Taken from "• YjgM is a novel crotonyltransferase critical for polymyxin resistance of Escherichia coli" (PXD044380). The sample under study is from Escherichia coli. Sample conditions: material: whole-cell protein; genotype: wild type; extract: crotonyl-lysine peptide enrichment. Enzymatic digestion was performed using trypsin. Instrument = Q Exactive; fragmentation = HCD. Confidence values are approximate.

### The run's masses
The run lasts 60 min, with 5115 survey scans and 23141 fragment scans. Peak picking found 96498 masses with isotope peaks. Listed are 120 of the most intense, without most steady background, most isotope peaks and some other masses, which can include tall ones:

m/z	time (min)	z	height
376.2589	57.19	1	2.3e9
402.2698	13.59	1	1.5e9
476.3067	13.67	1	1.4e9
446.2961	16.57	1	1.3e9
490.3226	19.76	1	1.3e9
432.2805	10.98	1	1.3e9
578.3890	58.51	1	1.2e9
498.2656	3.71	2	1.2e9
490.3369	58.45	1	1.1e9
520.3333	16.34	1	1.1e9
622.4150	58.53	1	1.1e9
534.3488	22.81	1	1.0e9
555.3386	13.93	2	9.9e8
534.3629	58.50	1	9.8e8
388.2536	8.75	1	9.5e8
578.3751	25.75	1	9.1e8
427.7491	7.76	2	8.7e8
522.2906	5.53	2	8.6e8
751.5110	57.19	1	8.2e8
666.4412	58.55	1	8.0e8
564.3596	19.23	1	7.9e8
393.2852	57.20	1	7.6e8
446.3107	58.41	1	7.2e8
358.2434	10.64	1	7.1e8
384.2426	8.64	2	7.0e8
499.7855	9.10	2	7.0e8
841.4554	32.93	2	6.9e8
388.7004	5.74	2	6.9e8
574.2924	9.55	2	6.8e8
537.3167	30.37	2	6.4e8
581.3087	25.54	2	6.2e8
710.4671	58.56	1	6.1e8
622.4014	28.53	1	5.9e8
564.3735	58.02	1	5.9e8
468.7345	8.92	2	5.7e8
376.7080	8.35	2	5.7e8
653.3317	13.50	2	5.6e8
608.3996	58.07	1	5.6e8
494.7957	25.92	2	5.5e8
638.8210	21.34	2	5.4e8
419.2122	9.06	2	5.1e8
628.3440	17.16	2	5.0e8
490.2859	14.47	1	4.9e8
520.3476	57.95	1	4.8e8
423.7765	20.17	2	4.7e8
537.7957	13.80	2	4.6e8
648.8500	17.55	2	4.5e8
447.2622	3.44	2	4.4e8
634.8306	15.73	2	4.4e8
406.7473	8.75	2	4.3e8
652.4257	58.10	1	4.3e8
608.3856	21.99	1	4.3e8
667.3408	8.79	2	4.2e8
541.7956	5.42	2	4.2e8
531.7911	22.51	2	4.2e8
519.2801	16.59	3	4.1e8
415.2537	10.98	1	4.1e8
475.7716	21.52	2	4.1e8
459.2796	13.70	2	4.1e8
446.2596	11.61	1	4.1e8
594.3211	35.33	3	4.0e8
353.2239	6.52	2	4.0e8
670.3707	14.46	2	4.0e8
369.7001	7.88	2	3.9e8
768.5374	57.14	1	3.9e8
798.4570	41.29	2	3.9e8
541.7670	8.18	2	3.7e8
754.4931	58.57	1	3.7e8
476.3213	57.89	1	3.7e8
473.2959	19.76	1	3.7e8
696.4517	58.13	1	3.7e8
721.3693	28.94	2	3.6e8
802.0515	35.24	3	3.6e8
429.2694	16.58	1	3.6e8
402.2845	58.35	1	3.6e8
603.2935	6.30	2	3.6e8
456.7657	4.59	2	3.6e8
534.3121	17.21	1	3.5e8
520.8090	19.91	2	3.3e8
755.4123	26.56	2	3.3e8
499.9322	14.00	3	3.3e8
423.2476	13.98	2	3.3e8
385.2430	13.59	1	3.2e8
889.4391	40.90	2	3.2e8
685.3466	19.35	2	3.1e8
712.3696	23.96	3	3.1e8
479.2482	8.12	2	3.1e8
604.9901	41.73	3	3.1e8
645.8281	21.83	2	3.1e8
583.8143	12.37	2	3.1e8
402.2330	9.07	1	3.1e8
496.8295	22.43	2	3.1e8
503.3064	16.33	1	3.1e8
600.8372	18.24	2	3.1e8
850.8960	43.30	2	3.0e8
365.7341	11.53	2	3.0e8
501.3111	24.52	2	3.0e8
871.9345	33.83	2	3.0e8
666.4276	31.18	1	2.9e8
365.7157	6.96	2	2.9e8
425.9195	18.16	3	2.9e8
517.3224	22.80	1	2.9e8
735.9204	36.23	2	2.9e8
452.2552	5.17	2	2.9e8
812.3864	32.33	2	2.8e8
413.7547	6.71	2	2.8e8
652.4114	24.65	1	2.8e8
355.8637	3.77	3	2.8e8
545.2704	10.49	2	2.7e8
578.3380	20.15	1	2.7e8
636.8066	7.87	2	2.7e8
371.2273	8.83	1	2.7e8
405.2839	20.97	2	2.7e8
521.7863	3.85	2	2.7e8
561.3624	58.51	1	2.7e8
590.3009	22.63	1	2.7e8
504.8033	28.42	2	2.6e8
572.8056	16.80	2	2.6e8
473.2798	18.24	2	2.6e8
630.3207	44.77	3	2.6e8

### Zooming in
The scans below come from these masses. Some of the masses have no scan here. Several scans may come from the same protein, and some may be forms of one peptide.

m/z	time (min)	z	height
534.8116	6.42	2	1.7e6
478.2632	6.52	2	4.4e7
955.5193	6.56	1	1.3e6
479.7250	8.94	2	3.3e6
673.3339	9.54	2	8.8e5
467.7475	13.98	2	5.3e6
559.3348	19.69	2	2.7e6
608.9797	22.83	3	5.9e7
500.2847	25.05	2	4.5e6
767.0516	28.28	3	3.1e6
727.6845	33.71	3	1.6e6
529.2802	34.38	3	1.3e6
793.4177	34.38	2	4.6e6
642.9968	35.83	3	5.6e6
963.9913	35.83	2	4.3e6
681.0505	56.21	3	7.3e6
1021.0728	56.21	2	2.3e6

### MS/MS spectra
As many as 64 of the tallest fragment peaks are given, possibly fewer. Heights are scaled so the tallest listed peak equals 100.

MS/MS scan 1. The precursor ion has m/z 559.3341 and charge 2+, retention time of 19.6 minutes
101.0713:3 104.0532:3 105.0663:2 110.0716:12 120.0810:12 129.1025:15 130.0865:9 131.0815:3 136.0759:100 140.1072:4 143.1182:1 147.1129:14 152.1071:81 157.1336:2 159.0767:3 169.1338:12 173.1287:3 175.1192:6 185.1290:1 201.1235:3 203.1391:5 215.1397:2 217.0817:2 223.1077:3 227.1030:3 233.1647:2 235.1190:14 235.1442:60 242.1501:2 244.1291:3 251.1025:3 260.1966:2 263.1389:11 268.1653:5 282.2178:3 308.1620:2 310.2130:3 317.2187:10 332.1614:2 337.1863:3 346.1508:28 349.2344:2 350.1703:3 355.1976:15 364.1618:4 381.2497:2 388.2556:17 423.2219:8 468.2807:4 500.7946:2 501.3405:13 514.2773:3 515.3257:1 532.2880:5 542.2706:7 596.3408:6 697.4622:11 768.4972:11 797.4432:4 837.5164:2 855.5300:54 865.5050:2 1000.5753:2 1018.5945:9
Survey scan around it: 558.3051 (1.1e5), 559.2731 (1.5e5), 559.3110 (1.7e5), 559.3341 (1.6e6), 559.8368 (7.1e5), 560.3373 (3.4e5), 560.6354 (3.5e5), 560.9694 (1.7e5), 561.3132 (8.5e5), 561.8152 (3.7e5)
Identified fragments:
m/z 136.0759: imm. Y
m/z 235.1442: a2
m/z 855.5300: y8
m/z 388.2556: y4
m/z 355.1976: int(SAK(+68.03))
m/z 129.1025: y1-H2O
m/z 147.1129: y1
m/z 501.3405: y5
m/z 768.4972: y7
m/z 263.1389: b2
m/z 697.4622: y6
m/z 317.2187: y3
m/z 1018.5945: y9
m/z 130.0865: y1-NH3
m/z 268.1653: int(AK(+68.03))
m/z 468.2807: int(SAK(+68.03)I)
m/z 131.0815: int(SA-CO)
m/z 337.1863: int(SAK(+68.03)-H2O)
m/z 251.1025: int(YS)
m/z 310.2130: int(K(+68.03)I)
m/z 159.0767: int(SA)
m/z 223.1077: int(YS-CO)
m/z 350.1703: b3
m/z 282.2178: int(K(+68.03)I-CO)
m/z 157.1336: int(IA-CO)
m/z 500.7946: y9-H2O^2+
m/z 381.2497: int(AK(+68.03)I)
m/z 1000.5753: y9-H2O
m/z 837.5164: y8-H2O
m/z 242.1501: int(IAG)
m/z 332.1614: b3-H2O
m/z 260.1966: y2
m/z 349.2344: y6^2+
m/z 185.1290: int(IA)
Candidate sequences:
1. VYSAK(+68.03)IAGIK: almost certain, 99%
From: Bifunctional purine biosynthesis protein PurH (purH, Q8X611)

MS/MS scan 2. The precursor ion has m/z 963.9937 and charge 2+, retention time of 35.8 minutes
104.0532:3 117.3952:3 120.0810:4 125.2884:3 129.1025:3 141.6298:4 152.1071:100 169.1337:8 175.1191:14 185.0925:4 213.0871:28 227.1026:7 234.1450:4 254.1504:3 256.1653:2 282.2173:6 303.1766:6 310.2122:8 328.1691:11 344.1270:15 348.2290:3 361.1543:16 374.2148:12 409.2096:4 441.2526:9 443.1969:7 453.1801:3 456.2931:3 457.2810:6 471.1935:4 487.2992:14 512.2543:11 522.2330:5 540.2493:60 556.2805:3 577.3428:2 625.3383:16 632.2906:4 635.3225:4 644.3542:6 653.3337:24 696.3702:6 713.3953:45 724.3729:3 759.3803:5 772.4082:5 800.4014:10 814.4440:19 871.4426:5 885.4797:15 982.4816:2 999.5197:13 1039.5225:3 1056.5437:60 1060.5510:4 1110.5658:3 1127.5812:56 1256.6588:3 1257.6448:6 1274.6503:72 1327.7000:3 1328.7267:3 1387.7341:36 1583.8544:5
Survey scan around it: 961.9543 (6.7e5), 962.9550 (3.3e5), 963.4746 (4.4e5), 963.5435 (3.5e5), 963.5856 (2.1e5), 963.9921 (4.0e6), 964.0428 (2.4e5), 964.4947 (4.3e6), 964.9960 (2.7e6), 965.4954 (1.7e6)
Identified fragments:
m/z 1274.6503: y12
m/z 540.2493: b4
m/z 1056.5437: y10
m/z 1127.5812: y11
m/z 713.3953: y6
m/z 1387.7341: y13
m/z 213.0871: b2
m/z 653.3337: b5
m/z 814.4440: y7
m/z 625.3383: a5
m/z 885.4797: y8
m/z 344.1270: b3
m/z 487.2992: y4
m/z 175.1191: y1
m/z 999.5197: y9
m/z 374.2148: y3
m/z 328.1691: int(MK(+68.03))
m/z 512.2543: a4
m/z 800.4014: b6
m/z 441.2526: int(MK(+68.03)L)
m/z 310.2122: int(K(+68.03)L)
m/z 227.1026: int(PE)
m/z 443.1969: int(DMK(+68.03))
m/z 457.2810: int(K(+68.03)LF)
m/z 696.3702: y6-NH3
m/z 282.2173: int(K(+68.03)L-CO)
m/z 303.1766: y2
m/z 522.2330: b4-H2O
m/z 871.4426: b7
m/z 1583.8544: y14
m/z 772.4082: a6
m/z 120.0810: imm. F
m/z 185.0925: a2
m/z 635.3225: b5-H2O
m/z 1039.5225: y10-NH3
m/z 104.0532: imm. M
m/z 556.2805: int(DMK(+68.03)L)
Candidate sequences:
1. PDMK(+68.03)LFAGNATPELAQR: almost certain, 99%
From: Ribose-phosphate pyrophosphokinase (prs, P0A719)

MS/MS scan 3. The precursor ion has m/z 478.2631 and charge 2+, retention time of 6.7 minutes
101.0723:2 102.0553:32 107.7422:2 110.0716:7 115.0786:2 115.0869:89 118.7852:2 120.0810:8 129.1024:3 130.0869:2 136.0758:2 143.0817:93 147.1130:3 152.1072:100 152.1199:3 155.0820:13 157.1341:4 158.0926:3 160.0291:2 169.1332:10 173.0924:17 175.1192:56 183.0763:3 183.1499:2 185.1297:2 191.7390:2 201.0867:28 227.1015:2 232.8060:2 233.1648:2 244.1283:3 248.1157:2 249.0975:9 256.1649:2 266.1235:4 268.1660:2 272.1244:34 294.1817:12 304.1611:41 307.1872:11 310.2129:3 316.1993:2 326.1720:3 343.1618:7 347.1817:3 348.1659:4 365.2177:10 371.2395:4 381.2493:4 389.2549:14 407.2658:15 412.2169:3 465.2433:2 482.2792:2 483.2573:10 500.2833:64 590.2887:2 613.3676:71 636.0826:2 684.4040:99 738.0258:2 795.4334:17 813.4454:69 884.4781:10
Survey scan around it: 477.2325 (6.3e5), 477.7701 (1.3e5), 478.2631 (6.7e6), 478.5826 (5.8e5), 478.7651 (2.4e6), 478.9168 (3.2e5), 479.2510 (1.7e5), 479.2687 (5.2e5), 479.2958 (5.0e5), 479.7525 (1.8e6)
Identified fragments:
m/z 684.4040: y5
m/z 143.0817: b2
m/z 115.0869: a2
m/z 613.3676: y4
m/z 813.4454: y6
m/z 500.2833: y3
m/z 175.1192: y1
m/z 304.1611: y2
m/z 272.1244: b3
m/z 102.0553: imm. E
m/z 201.0867: int(AE)
m/z 173.0924: int(AE-CO)
m/z 795.4334: y6-H2O
m/z 307.1872: y4^2+
m/z 884.4781: y7
m/z 483.2573: y3-NH3
m/z 343.1618: b4
m/z 157.1341: int(AL-CO)
m/z 381.2493: int(ALK(+68.03))
m/z 310.2129: int(LK(+68.03))
m/z 183.0763: int(AE-H2O)
m/z 326.1720: int(K(+68.03)E)
m/z 158.0926: y1-NH3
m/z 244.1283: a3
m/z 185.1297: int(AL)
Candidate sequences:
1. AAEALK(+68.03)ER: almost certain, 99%
From: Ribose-phosphate pyrophosphokinase (prs, P0A719)

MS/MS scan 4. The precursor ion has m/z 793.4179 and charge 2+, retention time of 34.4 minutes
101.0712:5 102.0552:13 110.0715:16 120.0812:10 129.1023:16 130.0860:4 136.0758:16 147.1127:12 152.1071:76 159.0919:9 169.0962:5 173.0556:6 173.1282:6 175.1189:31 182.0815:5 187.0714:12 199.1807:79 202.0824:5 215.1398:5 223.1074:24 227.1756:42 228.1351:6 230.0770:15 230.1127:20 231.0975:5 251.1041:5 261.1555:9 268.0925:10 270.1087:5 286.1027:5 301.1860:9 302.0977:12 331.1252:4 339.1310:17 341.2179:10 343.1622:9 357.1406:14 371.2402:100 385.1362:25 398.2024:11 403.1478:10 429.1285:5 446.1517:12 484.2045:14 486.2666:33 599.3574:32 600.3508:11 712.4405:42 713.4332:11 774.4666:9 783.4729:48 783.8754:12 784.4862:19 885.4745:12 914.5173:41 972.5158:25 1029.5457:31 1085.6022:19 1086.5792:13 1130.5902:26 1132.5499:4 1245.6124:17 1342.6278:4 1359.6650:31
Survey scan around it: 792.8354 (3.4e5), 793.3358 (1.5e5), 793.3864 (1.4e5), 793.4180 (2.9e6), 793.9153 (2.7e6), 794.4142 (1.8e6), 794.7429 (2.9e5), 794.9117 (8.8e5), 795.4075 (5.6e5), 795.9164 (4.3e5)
Identified fragments:
m/z 371.2402: y2
m/z 199.1807: a2
m/z 783.4729: y6
m/z 227.1756: b2
m/z 712.4405: y5
m/z 914.5173: y7
m/z 486.2666: y3
m/z 599.3574: y4
m/z 1359.6650: y11
m/z 175.1189: y1
m/z 1029.5457: y8
m/z 1130.5902: y9
m/z 1245.6124: y10
m/z 230.0770: int(ND)
m/z 446.1517: int(NDTD)
m/z 341.2179: b3
m/z 343.1622: int(LND)
m/z 228.1351: int(LN)
m/z 202.0824: int(ND-CO)
m/z 331.1252: int(NDT)
m/z 1342.6278: y11-NH3
Candidate sequences:
1. LLNDTDMAIIDK(+68.03)R: almost certain, 99%
From: Ribose-phosphate pyrophosphokinase (prs, P0A719)

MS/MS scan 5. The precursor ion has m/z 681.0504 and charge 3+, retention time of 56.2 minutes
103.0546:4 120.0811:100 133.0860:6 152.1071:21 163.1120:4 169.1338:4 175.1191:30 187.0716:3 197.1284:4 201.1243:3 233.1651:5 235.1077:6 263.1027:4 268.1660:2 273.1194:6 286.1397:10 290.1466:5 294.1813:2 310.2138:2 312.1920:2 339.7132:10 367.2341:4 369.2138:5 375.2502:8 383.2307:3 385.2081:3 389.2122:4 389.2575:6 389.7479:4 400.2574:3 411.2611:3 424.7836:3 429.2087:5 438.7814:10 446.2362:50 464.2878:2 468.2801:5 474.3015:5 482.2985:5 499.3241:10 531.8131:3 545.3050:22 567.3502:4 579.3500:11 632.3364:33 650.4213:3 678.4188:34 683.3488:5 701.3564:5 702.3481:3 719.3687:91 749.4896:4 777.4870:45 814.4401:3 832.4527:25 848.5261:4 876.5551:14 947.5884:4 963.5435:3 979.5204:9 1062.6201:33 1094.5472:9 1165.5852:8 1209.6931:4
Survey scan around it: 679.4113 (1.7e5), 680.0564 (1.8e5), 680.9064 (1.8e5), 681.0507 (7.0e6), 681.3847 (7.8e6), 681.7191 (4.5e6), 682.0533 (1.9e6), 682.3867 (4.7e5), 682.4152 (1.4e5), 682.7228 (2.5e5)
Identified fragments:
m/z 120.0811: imm. F
m/z 719.3687: y7
m/z 446.2362: y4
m/z 777.4870: b7
m/z 678.4188: b6
m/z 632.3364: y6
m/z 1062.6201: b10
m/z 175.1191: y1
m/z 832.4527: y8
m/z 545.3050: y5
m/z 876.5551: b8
m/z 579.3500: int(PITAK(+68.03))
m/z 286.1397: int(VAD)
m/z 339.7132: b6^2+
m/z 438.7814: b8^2+
m/z 1094.5472: y10
m/z 979.5204: y9
m/z 1165.5852: y11
m/z 273.1194: y2-NH3
m/z 235.1077: int(DF-CO)
m/z 468.2801: int(TAK(+68.03)V)
m/z 290.1466: y2
m/z 369.2138: int(TAK(+68.03))
m/z 474.3015: b9^2+
m/z 482.2985: b5
m/z 429.2087: y4-NH3
m/z 701.3564: y7-H2O
m/z 1209.6931: b11
m/z 197.1284: b2
m/z 367.2341: int(AK(+68.03)V)
m/z 389.2122: y3
m/z 947.5884: b9
m/z 169.1338: a2
m/z 263.1027: int(DF)
m/z 749.4896: a7
m/z 187.0716: int(AD)
m/z 814.4401: y8-H2O
m/z 702.3481: y7-NH3
m/z 383.2307: int(PITA)
m/z 531.8131: b10^2+
m/z 201.1243: int(LS)
m/z 385.2081: int(VVAD)
m/z 650.4213: a6
m/z 411.2611: b4
m/z 312.1920: int(PIT)
m/z 310.2138: b3
m/z 268.1660: int(AK(+68.03))
m/z 464.2878: b5-H2O
m/z 294.1813: int(PIT-H2O)
Candidate sequences:
1. VPITAK(+68.03)VVADFLSSVGVDR: almost certain, 98%
From: Ribose-phosphate pyrophosphokinase (prs, P0A719)

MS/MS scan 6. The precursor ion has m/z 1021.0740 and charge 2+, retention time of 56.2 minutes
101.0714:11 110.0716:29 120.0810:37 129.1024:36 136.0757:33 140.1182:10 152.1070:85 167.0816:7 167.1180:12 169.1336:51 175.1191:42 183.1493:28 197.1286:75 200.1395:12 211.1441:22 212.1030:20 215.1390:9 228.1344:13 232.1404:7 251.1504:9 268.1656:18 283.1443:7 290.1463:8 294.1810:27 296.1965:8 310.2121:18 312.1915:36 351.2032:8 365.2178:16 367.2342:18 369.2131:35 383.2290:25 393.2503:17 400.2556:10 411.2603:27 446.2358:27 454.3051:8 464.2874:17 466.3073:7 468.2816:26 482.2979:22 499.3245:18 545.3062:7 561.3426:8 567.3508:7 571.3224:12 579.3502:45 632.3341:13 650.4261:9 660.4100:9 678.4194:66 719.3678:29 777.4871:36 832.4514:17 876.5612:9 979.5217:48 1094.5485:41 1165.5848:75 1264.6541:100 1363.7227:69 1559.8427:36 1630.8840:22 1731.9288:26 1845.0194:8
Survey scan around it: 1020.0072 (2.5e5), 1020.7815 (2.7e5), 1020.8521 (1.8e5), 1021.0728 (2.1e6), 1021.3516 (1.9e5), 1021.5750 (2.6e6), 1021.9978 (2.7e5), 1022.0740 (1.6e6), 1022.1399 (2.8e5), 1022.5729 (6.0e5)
The same neutral mass as scan 5, at another charge and at about the same time. Shared peaks include that scan's y4, y5, y6, y7, y8, y9, y10 and y11.
Identified fragments:
m/z 1264.6541: y12
m/z 1165.5848: y11
m/z 197.1286: b2
m/z 1363.7227: y13
m/z 678.4194: b6
m/z 169.1336: a2
m/z 979.5217: y9
m/z 579.3502: int(PITAK(+68.03))
m/z 175.1191: y1
m/z 1094.5485: y10
m/z 120.0810: imm. F
m/z 312.1915: int(PIT)
m/z 1559.8427: y14
m/z 777.4871: b7
m/z 369.2131: int(TAK(+68.03))
m/z 719.3678: y7
m/z 183.1493: int(PI-CO)
m/z 446.2358: y4
m/z 411.2603: b4
m/z 294.1810: int(PIT-H2O)
m/z 468.2816: int(TAK(+68.03)V)
m/z 1731.9288: y16
m/z 383.2290: int(PITA)
m/z 1630.8840: y15
m/z 211.1441: int(PI)
m/z 482.2979: b5
m/z 310.2121: b3
m/z 367.2342: int(AK(+68.03)V)
m/z 268.1656: int(AK(+68.03))
m/z 464.2874: b5-H2O
m/z 832.4514: y8
m/z 393.2503: b4-H2O
m/z 632.3341: y6
m/z 215.1390: int(IT)
m/z 876.5612: b8
m/z 660.4100: b6-H2O
m/z 650.4261: a6
m/z 1845.0194: y17
m/z 351.2032: int(TAK(+68.03)-H2O)
m/z 454.3051: a5
m/z 290.1463: y2
m/z 296.1965: int(K(+68.03)V)
m/z 545.3062: y5
Candidate sequences:
1. VPITAK(+68.03)VVADFLSSVGVDR: almost certain, 99%
From: Ribose-phosphate pyrophosphokinase (prs, P0A719)

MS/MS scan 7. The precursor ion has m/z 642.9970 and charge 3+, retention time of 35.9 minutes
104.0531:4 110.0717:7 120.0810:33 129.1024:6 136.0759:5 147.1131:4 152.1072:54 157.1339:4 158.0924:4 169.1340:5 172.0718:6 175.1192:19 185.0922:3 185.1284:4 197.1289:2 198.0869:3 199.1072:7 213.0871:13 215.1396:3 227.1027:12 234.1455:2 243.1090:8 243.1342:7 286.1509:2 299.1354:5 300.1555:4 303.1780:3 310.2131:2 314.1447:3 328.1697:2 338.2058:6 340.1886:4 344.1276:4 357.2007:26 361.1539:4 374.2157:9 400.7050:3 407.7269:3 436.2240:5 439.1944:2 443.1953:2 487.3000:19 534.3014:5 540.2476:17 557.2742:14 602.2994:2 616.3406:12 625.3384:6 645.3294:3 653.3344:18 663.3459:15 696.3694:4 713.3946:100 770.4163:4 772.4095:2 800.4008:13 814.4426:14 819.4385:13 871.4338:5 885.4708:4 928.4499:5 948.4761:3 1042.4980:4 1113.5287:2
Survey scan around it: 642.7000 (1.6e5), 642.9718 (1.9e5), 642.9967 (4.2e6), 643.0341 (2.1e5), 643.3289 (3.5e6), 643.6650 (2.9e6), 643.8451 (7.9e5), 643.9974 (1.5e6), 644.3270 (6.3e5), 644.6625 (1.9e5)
Same neutral mass as scan 2, in a different charge state and at about the same time. Recurring here: that scan's b7, y1, y2, y3, y4, y6, y7 and y8.
Identified fragments:
m/z 713.3946: y6
m/z 120.0810: imm. F
m/z 357.2007: y6^2+
m/z 487.3000: y4
m/z 175.1192: y1
m/z 653.3344: b5
m/z 540.2476: b4
m/z 557.2742: b10^2+
m/z 814.4426: y7
m/z 800.4008: b6
m/z 213.0871: b2
m/z 616.3406: y5
m/z 227.1027: int(PE)
m/z 374.2157: y3
m/z 243.1090: int(AGN)
m/z 199.1072: int(TP)
m/z 243.1342: int(EL)
m/z 172.0718: int(GN)
m/z 625.3384: a5
m/z 871.4338: b7
m/z 928.4499: b8
m/z 436.2240: b7^2+
m/z 696.3694: y6-NH3
m/z 885.4708: y8
m/z 344.1276: b3
m/z 340.1886: int(PEL)
m/z 1042.4980: b9
m/z 104.0531: imm. M
m/z 158.0924: y1-NH3
m/z 185.1284: int(LA)
m/z 157.1339: int(LA-CO)
m/z 215.1396: int(EL-CO)
m/z 314.1447: int(AGNA)
m/z 303.1780: y2
m/z 400.7050: b6^2+
m/z 185.0922: a2
m/z 407.7269: y7^2+
m/z 286.1509: y2-NH3
m/z 1113.5287: b10
m/z 328.1697: int(MK(+68.03))
m/z 443.1953: int(DMK(+68.03))
m/z 772.4095: a6
m/z 310.2131: int(K(+68.03)L)
Candidate sequences:
1. PDMK(+68.03)LFAGNATPELAQR: almost certain, 99%
From: Ribose-phosphate pyrophosphokinase (prs, P0A719)

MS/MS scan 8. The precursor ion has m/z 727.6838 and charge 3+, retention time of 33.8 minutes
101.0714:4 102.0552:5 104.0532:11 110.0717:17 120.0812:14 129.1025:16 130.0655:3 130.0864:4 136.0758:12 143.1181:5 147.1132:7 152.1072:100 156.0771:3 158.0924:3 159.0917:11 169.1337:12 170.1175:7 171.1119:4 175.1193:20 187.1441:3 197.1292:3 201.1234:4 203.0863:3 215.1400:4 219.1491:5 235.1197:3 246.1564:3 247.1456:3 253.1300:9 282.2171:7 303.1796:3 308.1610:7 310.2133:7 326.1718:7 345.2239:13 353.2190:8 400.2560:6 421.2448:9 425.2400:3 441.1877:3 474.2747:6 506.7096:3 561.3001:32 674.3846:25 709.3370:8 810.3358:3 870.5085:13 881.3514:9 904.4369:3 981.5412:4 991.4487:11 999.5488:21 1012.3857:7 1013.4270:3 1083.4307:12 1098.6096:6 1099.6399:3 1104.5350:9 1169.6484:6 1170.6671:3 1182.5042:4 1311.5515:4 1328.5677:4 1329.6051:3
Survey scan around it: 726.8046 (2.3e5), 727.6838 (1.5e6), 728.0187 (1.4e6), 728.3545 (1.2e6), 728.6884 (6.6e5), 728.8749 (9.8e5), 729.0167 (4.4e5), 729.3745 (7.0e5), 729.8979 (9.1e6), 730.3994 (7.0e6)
Identified fragments:
m/z 561.3001: y5
m/z 674.3846: y6
m/z 999.5488: y8
m/z 175.1193: y1
m/z 110.0717: imm. H
m/z 870.5085: y7
m/z 345.2239: y3
m/z 1083.4307: b9
m/z 159.0917: imm. W
m/z 104.0532: imm. M
m/z 881.3514: b7
m/z 308.1610: int(EK(+68.03)-H2O)
m/z 326.1718: int(EK(+68.03))
m/z 310.2133: int(K(+68.03)L)
m/z 1012.3857: b8
m/z 282.2171: int(K(+68.03)L-CO)
m/z 1098.6096: y9
m/z 1169.6484: y10
m/z 474.2747: y4
m/z 102.0552: imm. E
m/z 143.1181: int(AV-CO)
m/z 201.1234: int(LS)
m/z 171.1119: int(AV)
m/z 981.5412: y8-H2O
m/z 1311.5515: b11
m/z 101.0714: imm. Q
m/z 1182.5042: b10
m/z 425.2400: int(VEK(+68.03))
m/z 158.0924: y1-NH3
m/z 506.7096: b8^2+
m/z 441.1877: b7^2+
m/z 203.0863: int(AM)
Candidate sequences:
1. WEHNQDAMAVEK(+68.03)LSEGIR: almost certain, 99%
From: Transaldolase A (talA, P0A869)

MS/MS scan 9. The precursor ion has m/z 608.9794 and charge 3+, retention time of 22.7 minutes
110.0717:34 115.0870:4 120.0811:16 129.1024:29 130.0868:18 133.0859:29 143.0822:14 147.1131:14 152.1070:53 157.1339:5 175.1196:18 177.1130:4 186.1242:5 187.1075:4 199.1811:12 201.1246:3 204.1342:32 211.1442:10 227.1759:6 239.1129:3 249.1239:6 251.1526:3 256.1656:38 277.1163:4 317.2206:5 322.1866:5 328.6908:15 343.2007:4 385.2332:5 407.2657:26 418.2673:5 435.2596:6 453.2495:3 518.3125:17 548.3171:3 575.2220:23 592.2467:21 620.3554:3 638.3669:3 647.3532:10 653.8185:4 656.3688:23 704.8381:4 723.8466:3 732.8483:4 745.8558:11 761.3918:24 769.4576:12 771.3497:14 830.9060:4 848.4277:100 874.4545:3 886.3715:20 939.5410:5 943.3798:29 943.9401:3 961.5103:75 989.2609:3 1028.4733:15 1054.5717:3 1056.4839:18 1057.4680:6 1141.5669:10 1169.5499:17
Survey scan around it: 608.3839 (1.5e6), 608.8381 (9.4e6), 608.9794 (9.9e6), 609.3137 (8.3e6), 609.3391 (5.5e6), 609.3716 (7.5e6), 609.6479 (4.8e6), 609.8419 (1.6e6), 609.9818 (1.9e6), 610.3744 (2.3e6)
Identified fragments: no assignments
Candidate sequences: no reliable match

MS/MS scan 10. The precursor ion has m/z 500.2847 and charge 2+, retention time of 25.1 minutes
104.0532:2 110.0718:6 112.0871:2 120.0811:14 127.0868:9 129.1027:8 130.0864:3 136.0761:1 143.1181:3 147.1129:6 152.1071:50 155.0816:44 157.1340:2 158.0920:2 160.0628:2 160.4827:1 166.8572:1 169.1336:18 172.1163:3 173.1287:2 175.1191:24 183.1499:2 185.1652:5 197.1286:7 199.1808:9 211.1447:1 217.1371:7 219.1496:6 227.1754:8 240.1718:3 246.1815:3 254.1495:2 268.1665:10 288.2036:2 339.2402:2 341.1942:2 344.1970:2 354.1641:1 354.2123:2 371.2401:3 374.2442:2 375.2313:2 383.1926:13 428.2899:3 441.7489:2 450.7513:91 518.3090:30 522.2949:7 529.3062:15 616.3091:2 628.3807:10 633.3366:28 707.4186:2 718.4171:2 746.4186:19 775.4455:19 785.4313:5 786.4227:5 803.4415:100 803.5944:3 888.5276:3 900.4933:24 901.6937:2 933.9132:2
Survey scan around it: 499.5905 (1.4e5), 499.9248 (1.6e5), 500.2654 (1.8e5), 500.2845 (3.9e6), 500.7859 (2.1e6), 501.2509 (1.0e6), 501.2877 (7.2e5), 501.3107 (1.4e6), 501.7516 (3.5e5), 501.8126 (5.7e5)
Identified fragments:
m/z 803.4415: y6
m/z 450.7513: y7^2+
m/z 155.0816: int(PG)
m/z 518.3090: y3
m/z 633.3366: y4
m/z 900.4933: y7
m/z 175.1191: y1
m/z 746.4186: y5
m/z 169.1336: a2
m/z 120.0811: imm. F
m/z 383.1926: int(PGLD)
m/z 268.1665: int(PGL)
m/z 127.0868: int(PG-CO)
m/z 197.1286: b2
m/z 785.4313: y6-H2O
m/z 786.4227: y6-NH3
m/z 371.2401: y2
m/z 254.1495: b3
m/z 354.2123: y2-NH3
m/z 441.7489: y7-H2O^2+
m/z 616.3091: y4-NH3
m/z 344.1970: int(FK(+68.03))
m/z 112.0871: imm. R-NH3
m/z 158.0920: y1-NH3
Candidate sequences:
1. VPGLDFK(+68.03)R: almost certain, 99%
From: Bifunctional purine biosynthesis protein PurH (purH, Q8X611)

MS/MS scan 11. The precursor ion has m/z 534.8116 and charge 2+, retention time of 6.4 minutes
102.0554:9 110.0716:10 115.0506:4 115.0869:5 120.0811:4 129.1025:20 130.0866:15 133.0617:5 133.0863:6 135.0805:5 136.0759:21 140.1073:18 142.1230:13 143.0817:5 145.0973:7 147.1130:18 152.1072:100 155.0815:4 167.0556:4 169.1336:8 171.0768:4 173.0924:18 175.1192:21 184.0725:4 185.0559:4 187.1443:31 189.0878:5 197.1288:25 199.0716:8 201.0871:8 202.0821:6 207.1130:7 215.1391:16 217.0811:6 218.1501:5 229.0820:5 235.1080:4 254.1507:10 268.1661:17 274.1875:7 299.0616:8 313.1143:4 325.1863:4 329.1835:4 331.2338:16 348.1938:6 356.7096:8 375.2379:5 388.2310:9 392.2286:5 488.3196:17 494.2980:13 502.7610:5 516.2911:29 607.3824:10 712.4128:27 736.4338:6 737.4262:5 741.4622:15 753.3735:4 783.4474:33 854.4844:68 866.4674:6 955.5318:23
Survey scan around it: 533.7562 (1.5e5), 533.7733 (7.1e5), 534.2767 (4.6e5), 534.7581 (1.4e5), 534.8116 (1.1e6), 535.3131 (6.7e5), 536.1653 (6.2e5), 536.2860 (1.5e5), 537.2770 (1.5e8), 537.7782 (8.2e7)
Identified fragments:
m/z 854.4844: y7
m/z 783.4474: y6
m/z 187.1443: a2
m/z 516.2911: y4
m/z 712.4128: y5
m/z 197.1288: b2-H2O
m/z 955.5318: y8
m/z 175.1192: y1
m/z 268.1661: b3-H2O
m/z 215.1391: b2
m/z 388.2310: y3
m/z 356.7096: y5^2+
m/z 274.1875: y2
m/z 348.1938: y5-NH3^2+
m/z 392.2286: y6^2+
Candidate sequences:
1. ITAAK(+68.03)QNVR: almost certain, 99%
From: Bifunctional purine biosynthesis protein PurH (purH, Q8X611)

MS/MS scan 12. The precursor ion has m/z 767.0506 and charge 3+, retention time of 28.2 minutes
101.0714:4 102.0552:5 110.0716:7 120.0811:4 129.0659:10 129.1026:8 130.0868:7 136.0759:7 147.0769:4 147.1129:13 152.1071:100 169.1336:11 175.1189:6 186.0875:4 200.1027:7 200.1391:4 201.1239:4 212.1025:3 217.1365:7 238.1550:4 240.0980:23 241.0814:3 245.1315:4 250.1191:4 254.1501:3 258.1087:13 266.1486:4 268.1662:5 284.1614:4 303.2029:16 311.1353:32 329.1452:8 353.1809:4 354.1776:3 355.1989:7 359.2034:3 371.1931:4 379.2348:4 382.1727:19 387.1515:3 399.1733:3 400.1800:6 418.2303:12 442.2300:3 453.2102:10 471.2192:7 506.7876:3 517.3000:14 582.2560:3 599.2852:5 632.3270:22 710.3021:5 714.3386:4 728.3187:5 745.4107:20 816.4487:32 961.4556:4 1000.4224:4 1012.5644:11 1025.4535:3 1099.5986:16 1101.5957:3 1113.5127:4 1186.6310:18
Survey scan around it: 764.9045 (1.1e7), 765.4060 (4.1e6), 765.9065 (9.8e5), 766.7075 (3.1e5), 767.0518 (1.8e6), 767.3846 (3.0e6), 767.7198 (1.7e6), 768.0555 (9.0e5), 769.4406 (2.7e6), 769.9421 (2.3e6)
Identified fragments: no assignments
Candidate sequences: unidentified

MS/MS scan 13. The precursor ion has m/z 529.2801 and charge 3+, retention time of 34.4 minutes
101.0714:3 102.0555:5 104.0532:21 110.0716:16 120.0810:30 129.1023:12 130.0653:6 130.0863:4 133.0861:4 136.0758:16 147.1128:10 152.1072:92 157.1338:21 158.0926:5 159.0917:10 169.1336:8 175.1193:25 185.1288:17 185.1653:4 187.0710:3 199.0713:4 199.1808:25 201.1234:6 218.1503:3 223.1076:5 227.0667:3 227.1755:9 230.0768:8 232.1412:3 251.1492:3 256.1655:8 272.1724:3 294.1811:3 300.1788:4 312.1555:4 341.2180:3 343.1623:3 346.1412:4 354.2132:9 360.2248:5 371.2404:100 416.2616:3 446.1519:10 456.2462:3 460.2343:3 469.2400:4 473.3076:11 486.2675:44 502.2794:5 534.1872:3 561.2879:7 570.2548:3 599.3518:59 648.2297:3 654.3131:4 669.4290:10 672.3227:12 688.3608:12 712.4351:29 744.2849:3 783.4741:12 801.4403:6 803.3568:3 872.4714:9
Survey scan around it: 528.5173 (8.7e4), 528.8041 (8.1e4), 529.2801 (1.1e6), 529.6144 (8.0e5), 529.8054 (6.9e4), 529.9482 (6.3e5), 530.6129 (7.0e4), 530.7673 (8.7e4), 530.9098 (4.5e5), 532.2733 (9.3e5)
The same neutral mass as scan 4, in a different charge state and at about the same time. The peaks in common include that scan's b2, b3, y1, y2, y3, y4, y5 and y6.
Identified fragments:
m/z 371.2404: y2
m/z 599.3518: y4
m/z 486.2675: y3
m/z 712.4351: y5
m/z 175.1193: y1
m/z 199.1808: a2
m/z 104.0532: imm. M
m/z 157.1338: int(AI-CO)
m/z 185.1288: int(AI)
m/z 783.4741: y6
m/z 672.3227: b6
m/z 446.1519: int(NDTD)
m/z 227.1755: b2
m/z 354.2132: y2-NH3
m/z 230.0768: int(ND)
m/z 158.0926: y1-NH3
m/z 300.1788: y4^2+
m/z 469.2400: y3-NH3
m/z 312.1555: int(DK(+68.03))
m/z 654.3131: b6-H2O
m/z 341.2180: b3
m/z 456.2462: b4
m/z 803.3568: b7
m/z 343.1623: int(LND)
Candidate sequences:
1. LLNDTDMAIIDK(+68.03)R: almost certain, 99%
From: Ribose-phosphate pyrophosphokinase (prs, P0A719)

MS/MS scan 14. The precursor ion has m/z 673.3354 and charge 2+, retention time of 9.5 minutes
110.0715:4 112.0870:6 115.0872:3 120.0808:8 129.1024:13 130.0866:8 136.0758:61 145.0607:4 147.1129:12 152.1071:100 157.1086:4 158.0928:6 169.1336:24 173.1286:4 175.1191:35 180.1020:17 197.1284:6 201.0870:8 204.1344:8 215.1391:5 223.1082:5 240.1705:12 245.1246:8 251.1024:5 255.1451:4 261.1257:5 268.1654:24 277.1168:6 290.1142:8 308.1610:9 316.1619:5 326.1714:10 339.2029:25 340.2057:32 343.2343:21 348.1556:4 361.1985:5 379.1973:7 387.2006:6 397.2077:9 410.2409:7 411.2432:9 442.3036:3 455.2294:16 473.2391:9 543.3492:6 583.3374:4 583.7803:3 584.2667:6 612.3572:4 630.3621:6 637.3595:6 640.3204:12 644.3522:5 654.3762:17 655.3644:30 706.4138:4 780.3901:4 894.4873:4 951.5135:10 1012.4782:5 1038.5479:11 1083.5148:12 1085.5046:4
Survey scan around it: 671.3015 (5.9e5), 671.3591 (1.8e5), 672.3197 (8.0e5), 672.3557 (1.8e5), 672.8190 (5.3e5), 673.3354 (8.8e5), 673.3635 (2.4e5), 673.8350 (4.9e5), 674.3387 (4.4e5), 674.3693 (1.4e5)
Identified fragments:
m/z 136.0758: imm. Y
m/z 343.2343: y2
m/z 129.1024: y1-H2O
m/z 147.1129: y1
m/z 1038.5479: y9
m/z 951.5135: y8
m/z 290.1142: b3-H2O
m/z 130.0866: y1-NH3
m/z 543.3492: y4
m/z 706.4138: y5
m/z 894.4873: y7
m/z 145.0607: b2
m/z 442.3036: y3
Candidate sequences:
1. GSYSGSTYTVK(+68.03)K: almost certain, 99%
From: Murein hydrolase activator NlpD (nlpD, P0ADA3)

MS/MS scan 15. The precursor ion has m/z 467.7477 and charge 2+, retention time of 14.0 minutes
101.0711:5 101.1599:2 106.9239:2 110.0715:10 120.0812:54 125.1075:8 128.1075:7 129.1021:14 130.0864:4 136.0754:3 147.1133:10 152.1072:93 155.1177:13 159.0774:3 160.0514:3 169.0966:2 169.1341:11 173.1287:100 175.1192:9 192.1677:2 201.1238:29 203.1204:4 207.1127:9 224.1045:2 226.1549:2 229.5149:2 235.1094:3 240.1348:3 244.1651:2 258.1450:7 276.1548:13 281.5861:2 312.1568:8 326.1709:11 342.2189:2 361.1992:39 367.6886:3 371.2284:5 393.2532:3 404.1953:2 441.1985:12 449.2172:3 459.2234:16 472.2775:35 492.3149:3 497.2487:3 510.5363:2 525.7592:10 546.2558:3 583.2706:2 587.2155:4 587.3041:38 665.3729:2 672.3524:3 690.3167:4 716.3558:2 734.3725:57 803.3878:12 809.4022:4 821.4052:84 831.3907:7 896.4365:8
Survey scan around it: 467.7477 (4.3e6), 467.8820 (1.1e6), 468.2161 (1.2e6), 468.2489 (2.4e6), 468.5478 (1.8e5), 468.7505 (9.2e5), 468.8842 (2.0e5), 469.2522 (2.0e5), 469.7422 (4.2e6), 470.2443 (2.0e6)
Identified fragments:
m/z 173.1287: a2
m/z 821.4052: y6
m/z 734.3725: y5
m/z 120.0812: imm. F
m/z 587.3041: y4
m/z 472.2775: y3
m/z 201.1238: b2
m/z 459.2234: int(FDK(+68.03))
m/z 129.1021: y1-H2O
m/z 276.1548: y2
m/z 441.1985: int(DK(+68.03)E)
m/z 803.3878: y6-H2O
m/z 326.1709: int(K(+68.03)E)
m/z 147.1133: y1
m/z 207.1127: int(SF-CO)
m/z 312.1568: int(DK(+68.03))
m/z 258.1450: y2-H2O
m/z 130.0864: y1-NH3
m/z 546.2558: int(SFDK(+68.03))
m/z 235.1094: int(SF)
m/z 367.6886: y5^2+
m/z 716.3558: y5-H2O
Candidate sequences:
1. LSFDK(+68.03)EK: almost certain, 99%
From: Transaldolase A (talA, P0A869)

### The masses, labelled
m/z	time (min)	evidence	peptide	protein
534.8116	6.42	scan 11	ITAAK(+68.03)QNVR	purH
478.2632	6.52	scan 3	AAEALK(+68.03)ER	prs
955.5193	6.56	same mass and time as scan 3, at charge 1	AAEALK(+68.03)ER	prs
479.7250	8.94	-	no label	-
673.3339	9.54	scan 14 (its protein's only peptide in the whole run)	GSYSGSTYTVK(+68.03)K	nlpD (rests on one peptide)
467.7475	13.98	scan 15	LSFDK(+68.03)EK	talA
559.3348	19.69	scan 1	VYSAK(+68.03)IAGIK	purH
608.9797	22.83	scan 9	no label	-
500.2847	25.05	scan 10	VPGLDFK(+68.03)R	purH
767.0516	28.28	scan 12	no label	-
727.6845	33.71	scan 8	WEHNQDAMAVEK(+68.03)LSEGIR	talA
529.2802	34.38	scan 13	LLNDTDMAIIDK(+68.03)R	prs
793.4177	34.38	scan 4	LLNDTDMAIIDK(+68.03)R	prs
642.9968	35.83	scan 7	PDMK(+68.03)LFAGNATPELAQR	prs
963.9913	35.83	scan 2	PDMK(+68.03)LFAGNATPELAQR	prs
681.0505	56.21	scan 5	VPITAK(+68.03)VVADFLSSVGVDR	prs
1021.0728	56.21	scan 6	VPITAK(+68.03)VVADFLSSVGVDR	prs

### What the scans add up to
- Scans 1, 10 and 11: 3 peptides of Bifunctional purine biosynthesis protein PurH (purH, Q8X611). These scans cover residues 355-363, 374-381 and 451-460 of its 529 residues.
- Scans 2, 3, 4, 5, 6, 7 and 13: 4 peptides of Ribose-phosphate pyrophosphokinase (prs, P0A719). These scans cover residues 2-18, 106-124, 183-195 and 232-239 of its 315 residues.
- Scans 8 and 15: 2 peptides of Transaldolase A (talA, P0A869). These scans cover residues 100-106 and 282-299 of its 316 residues.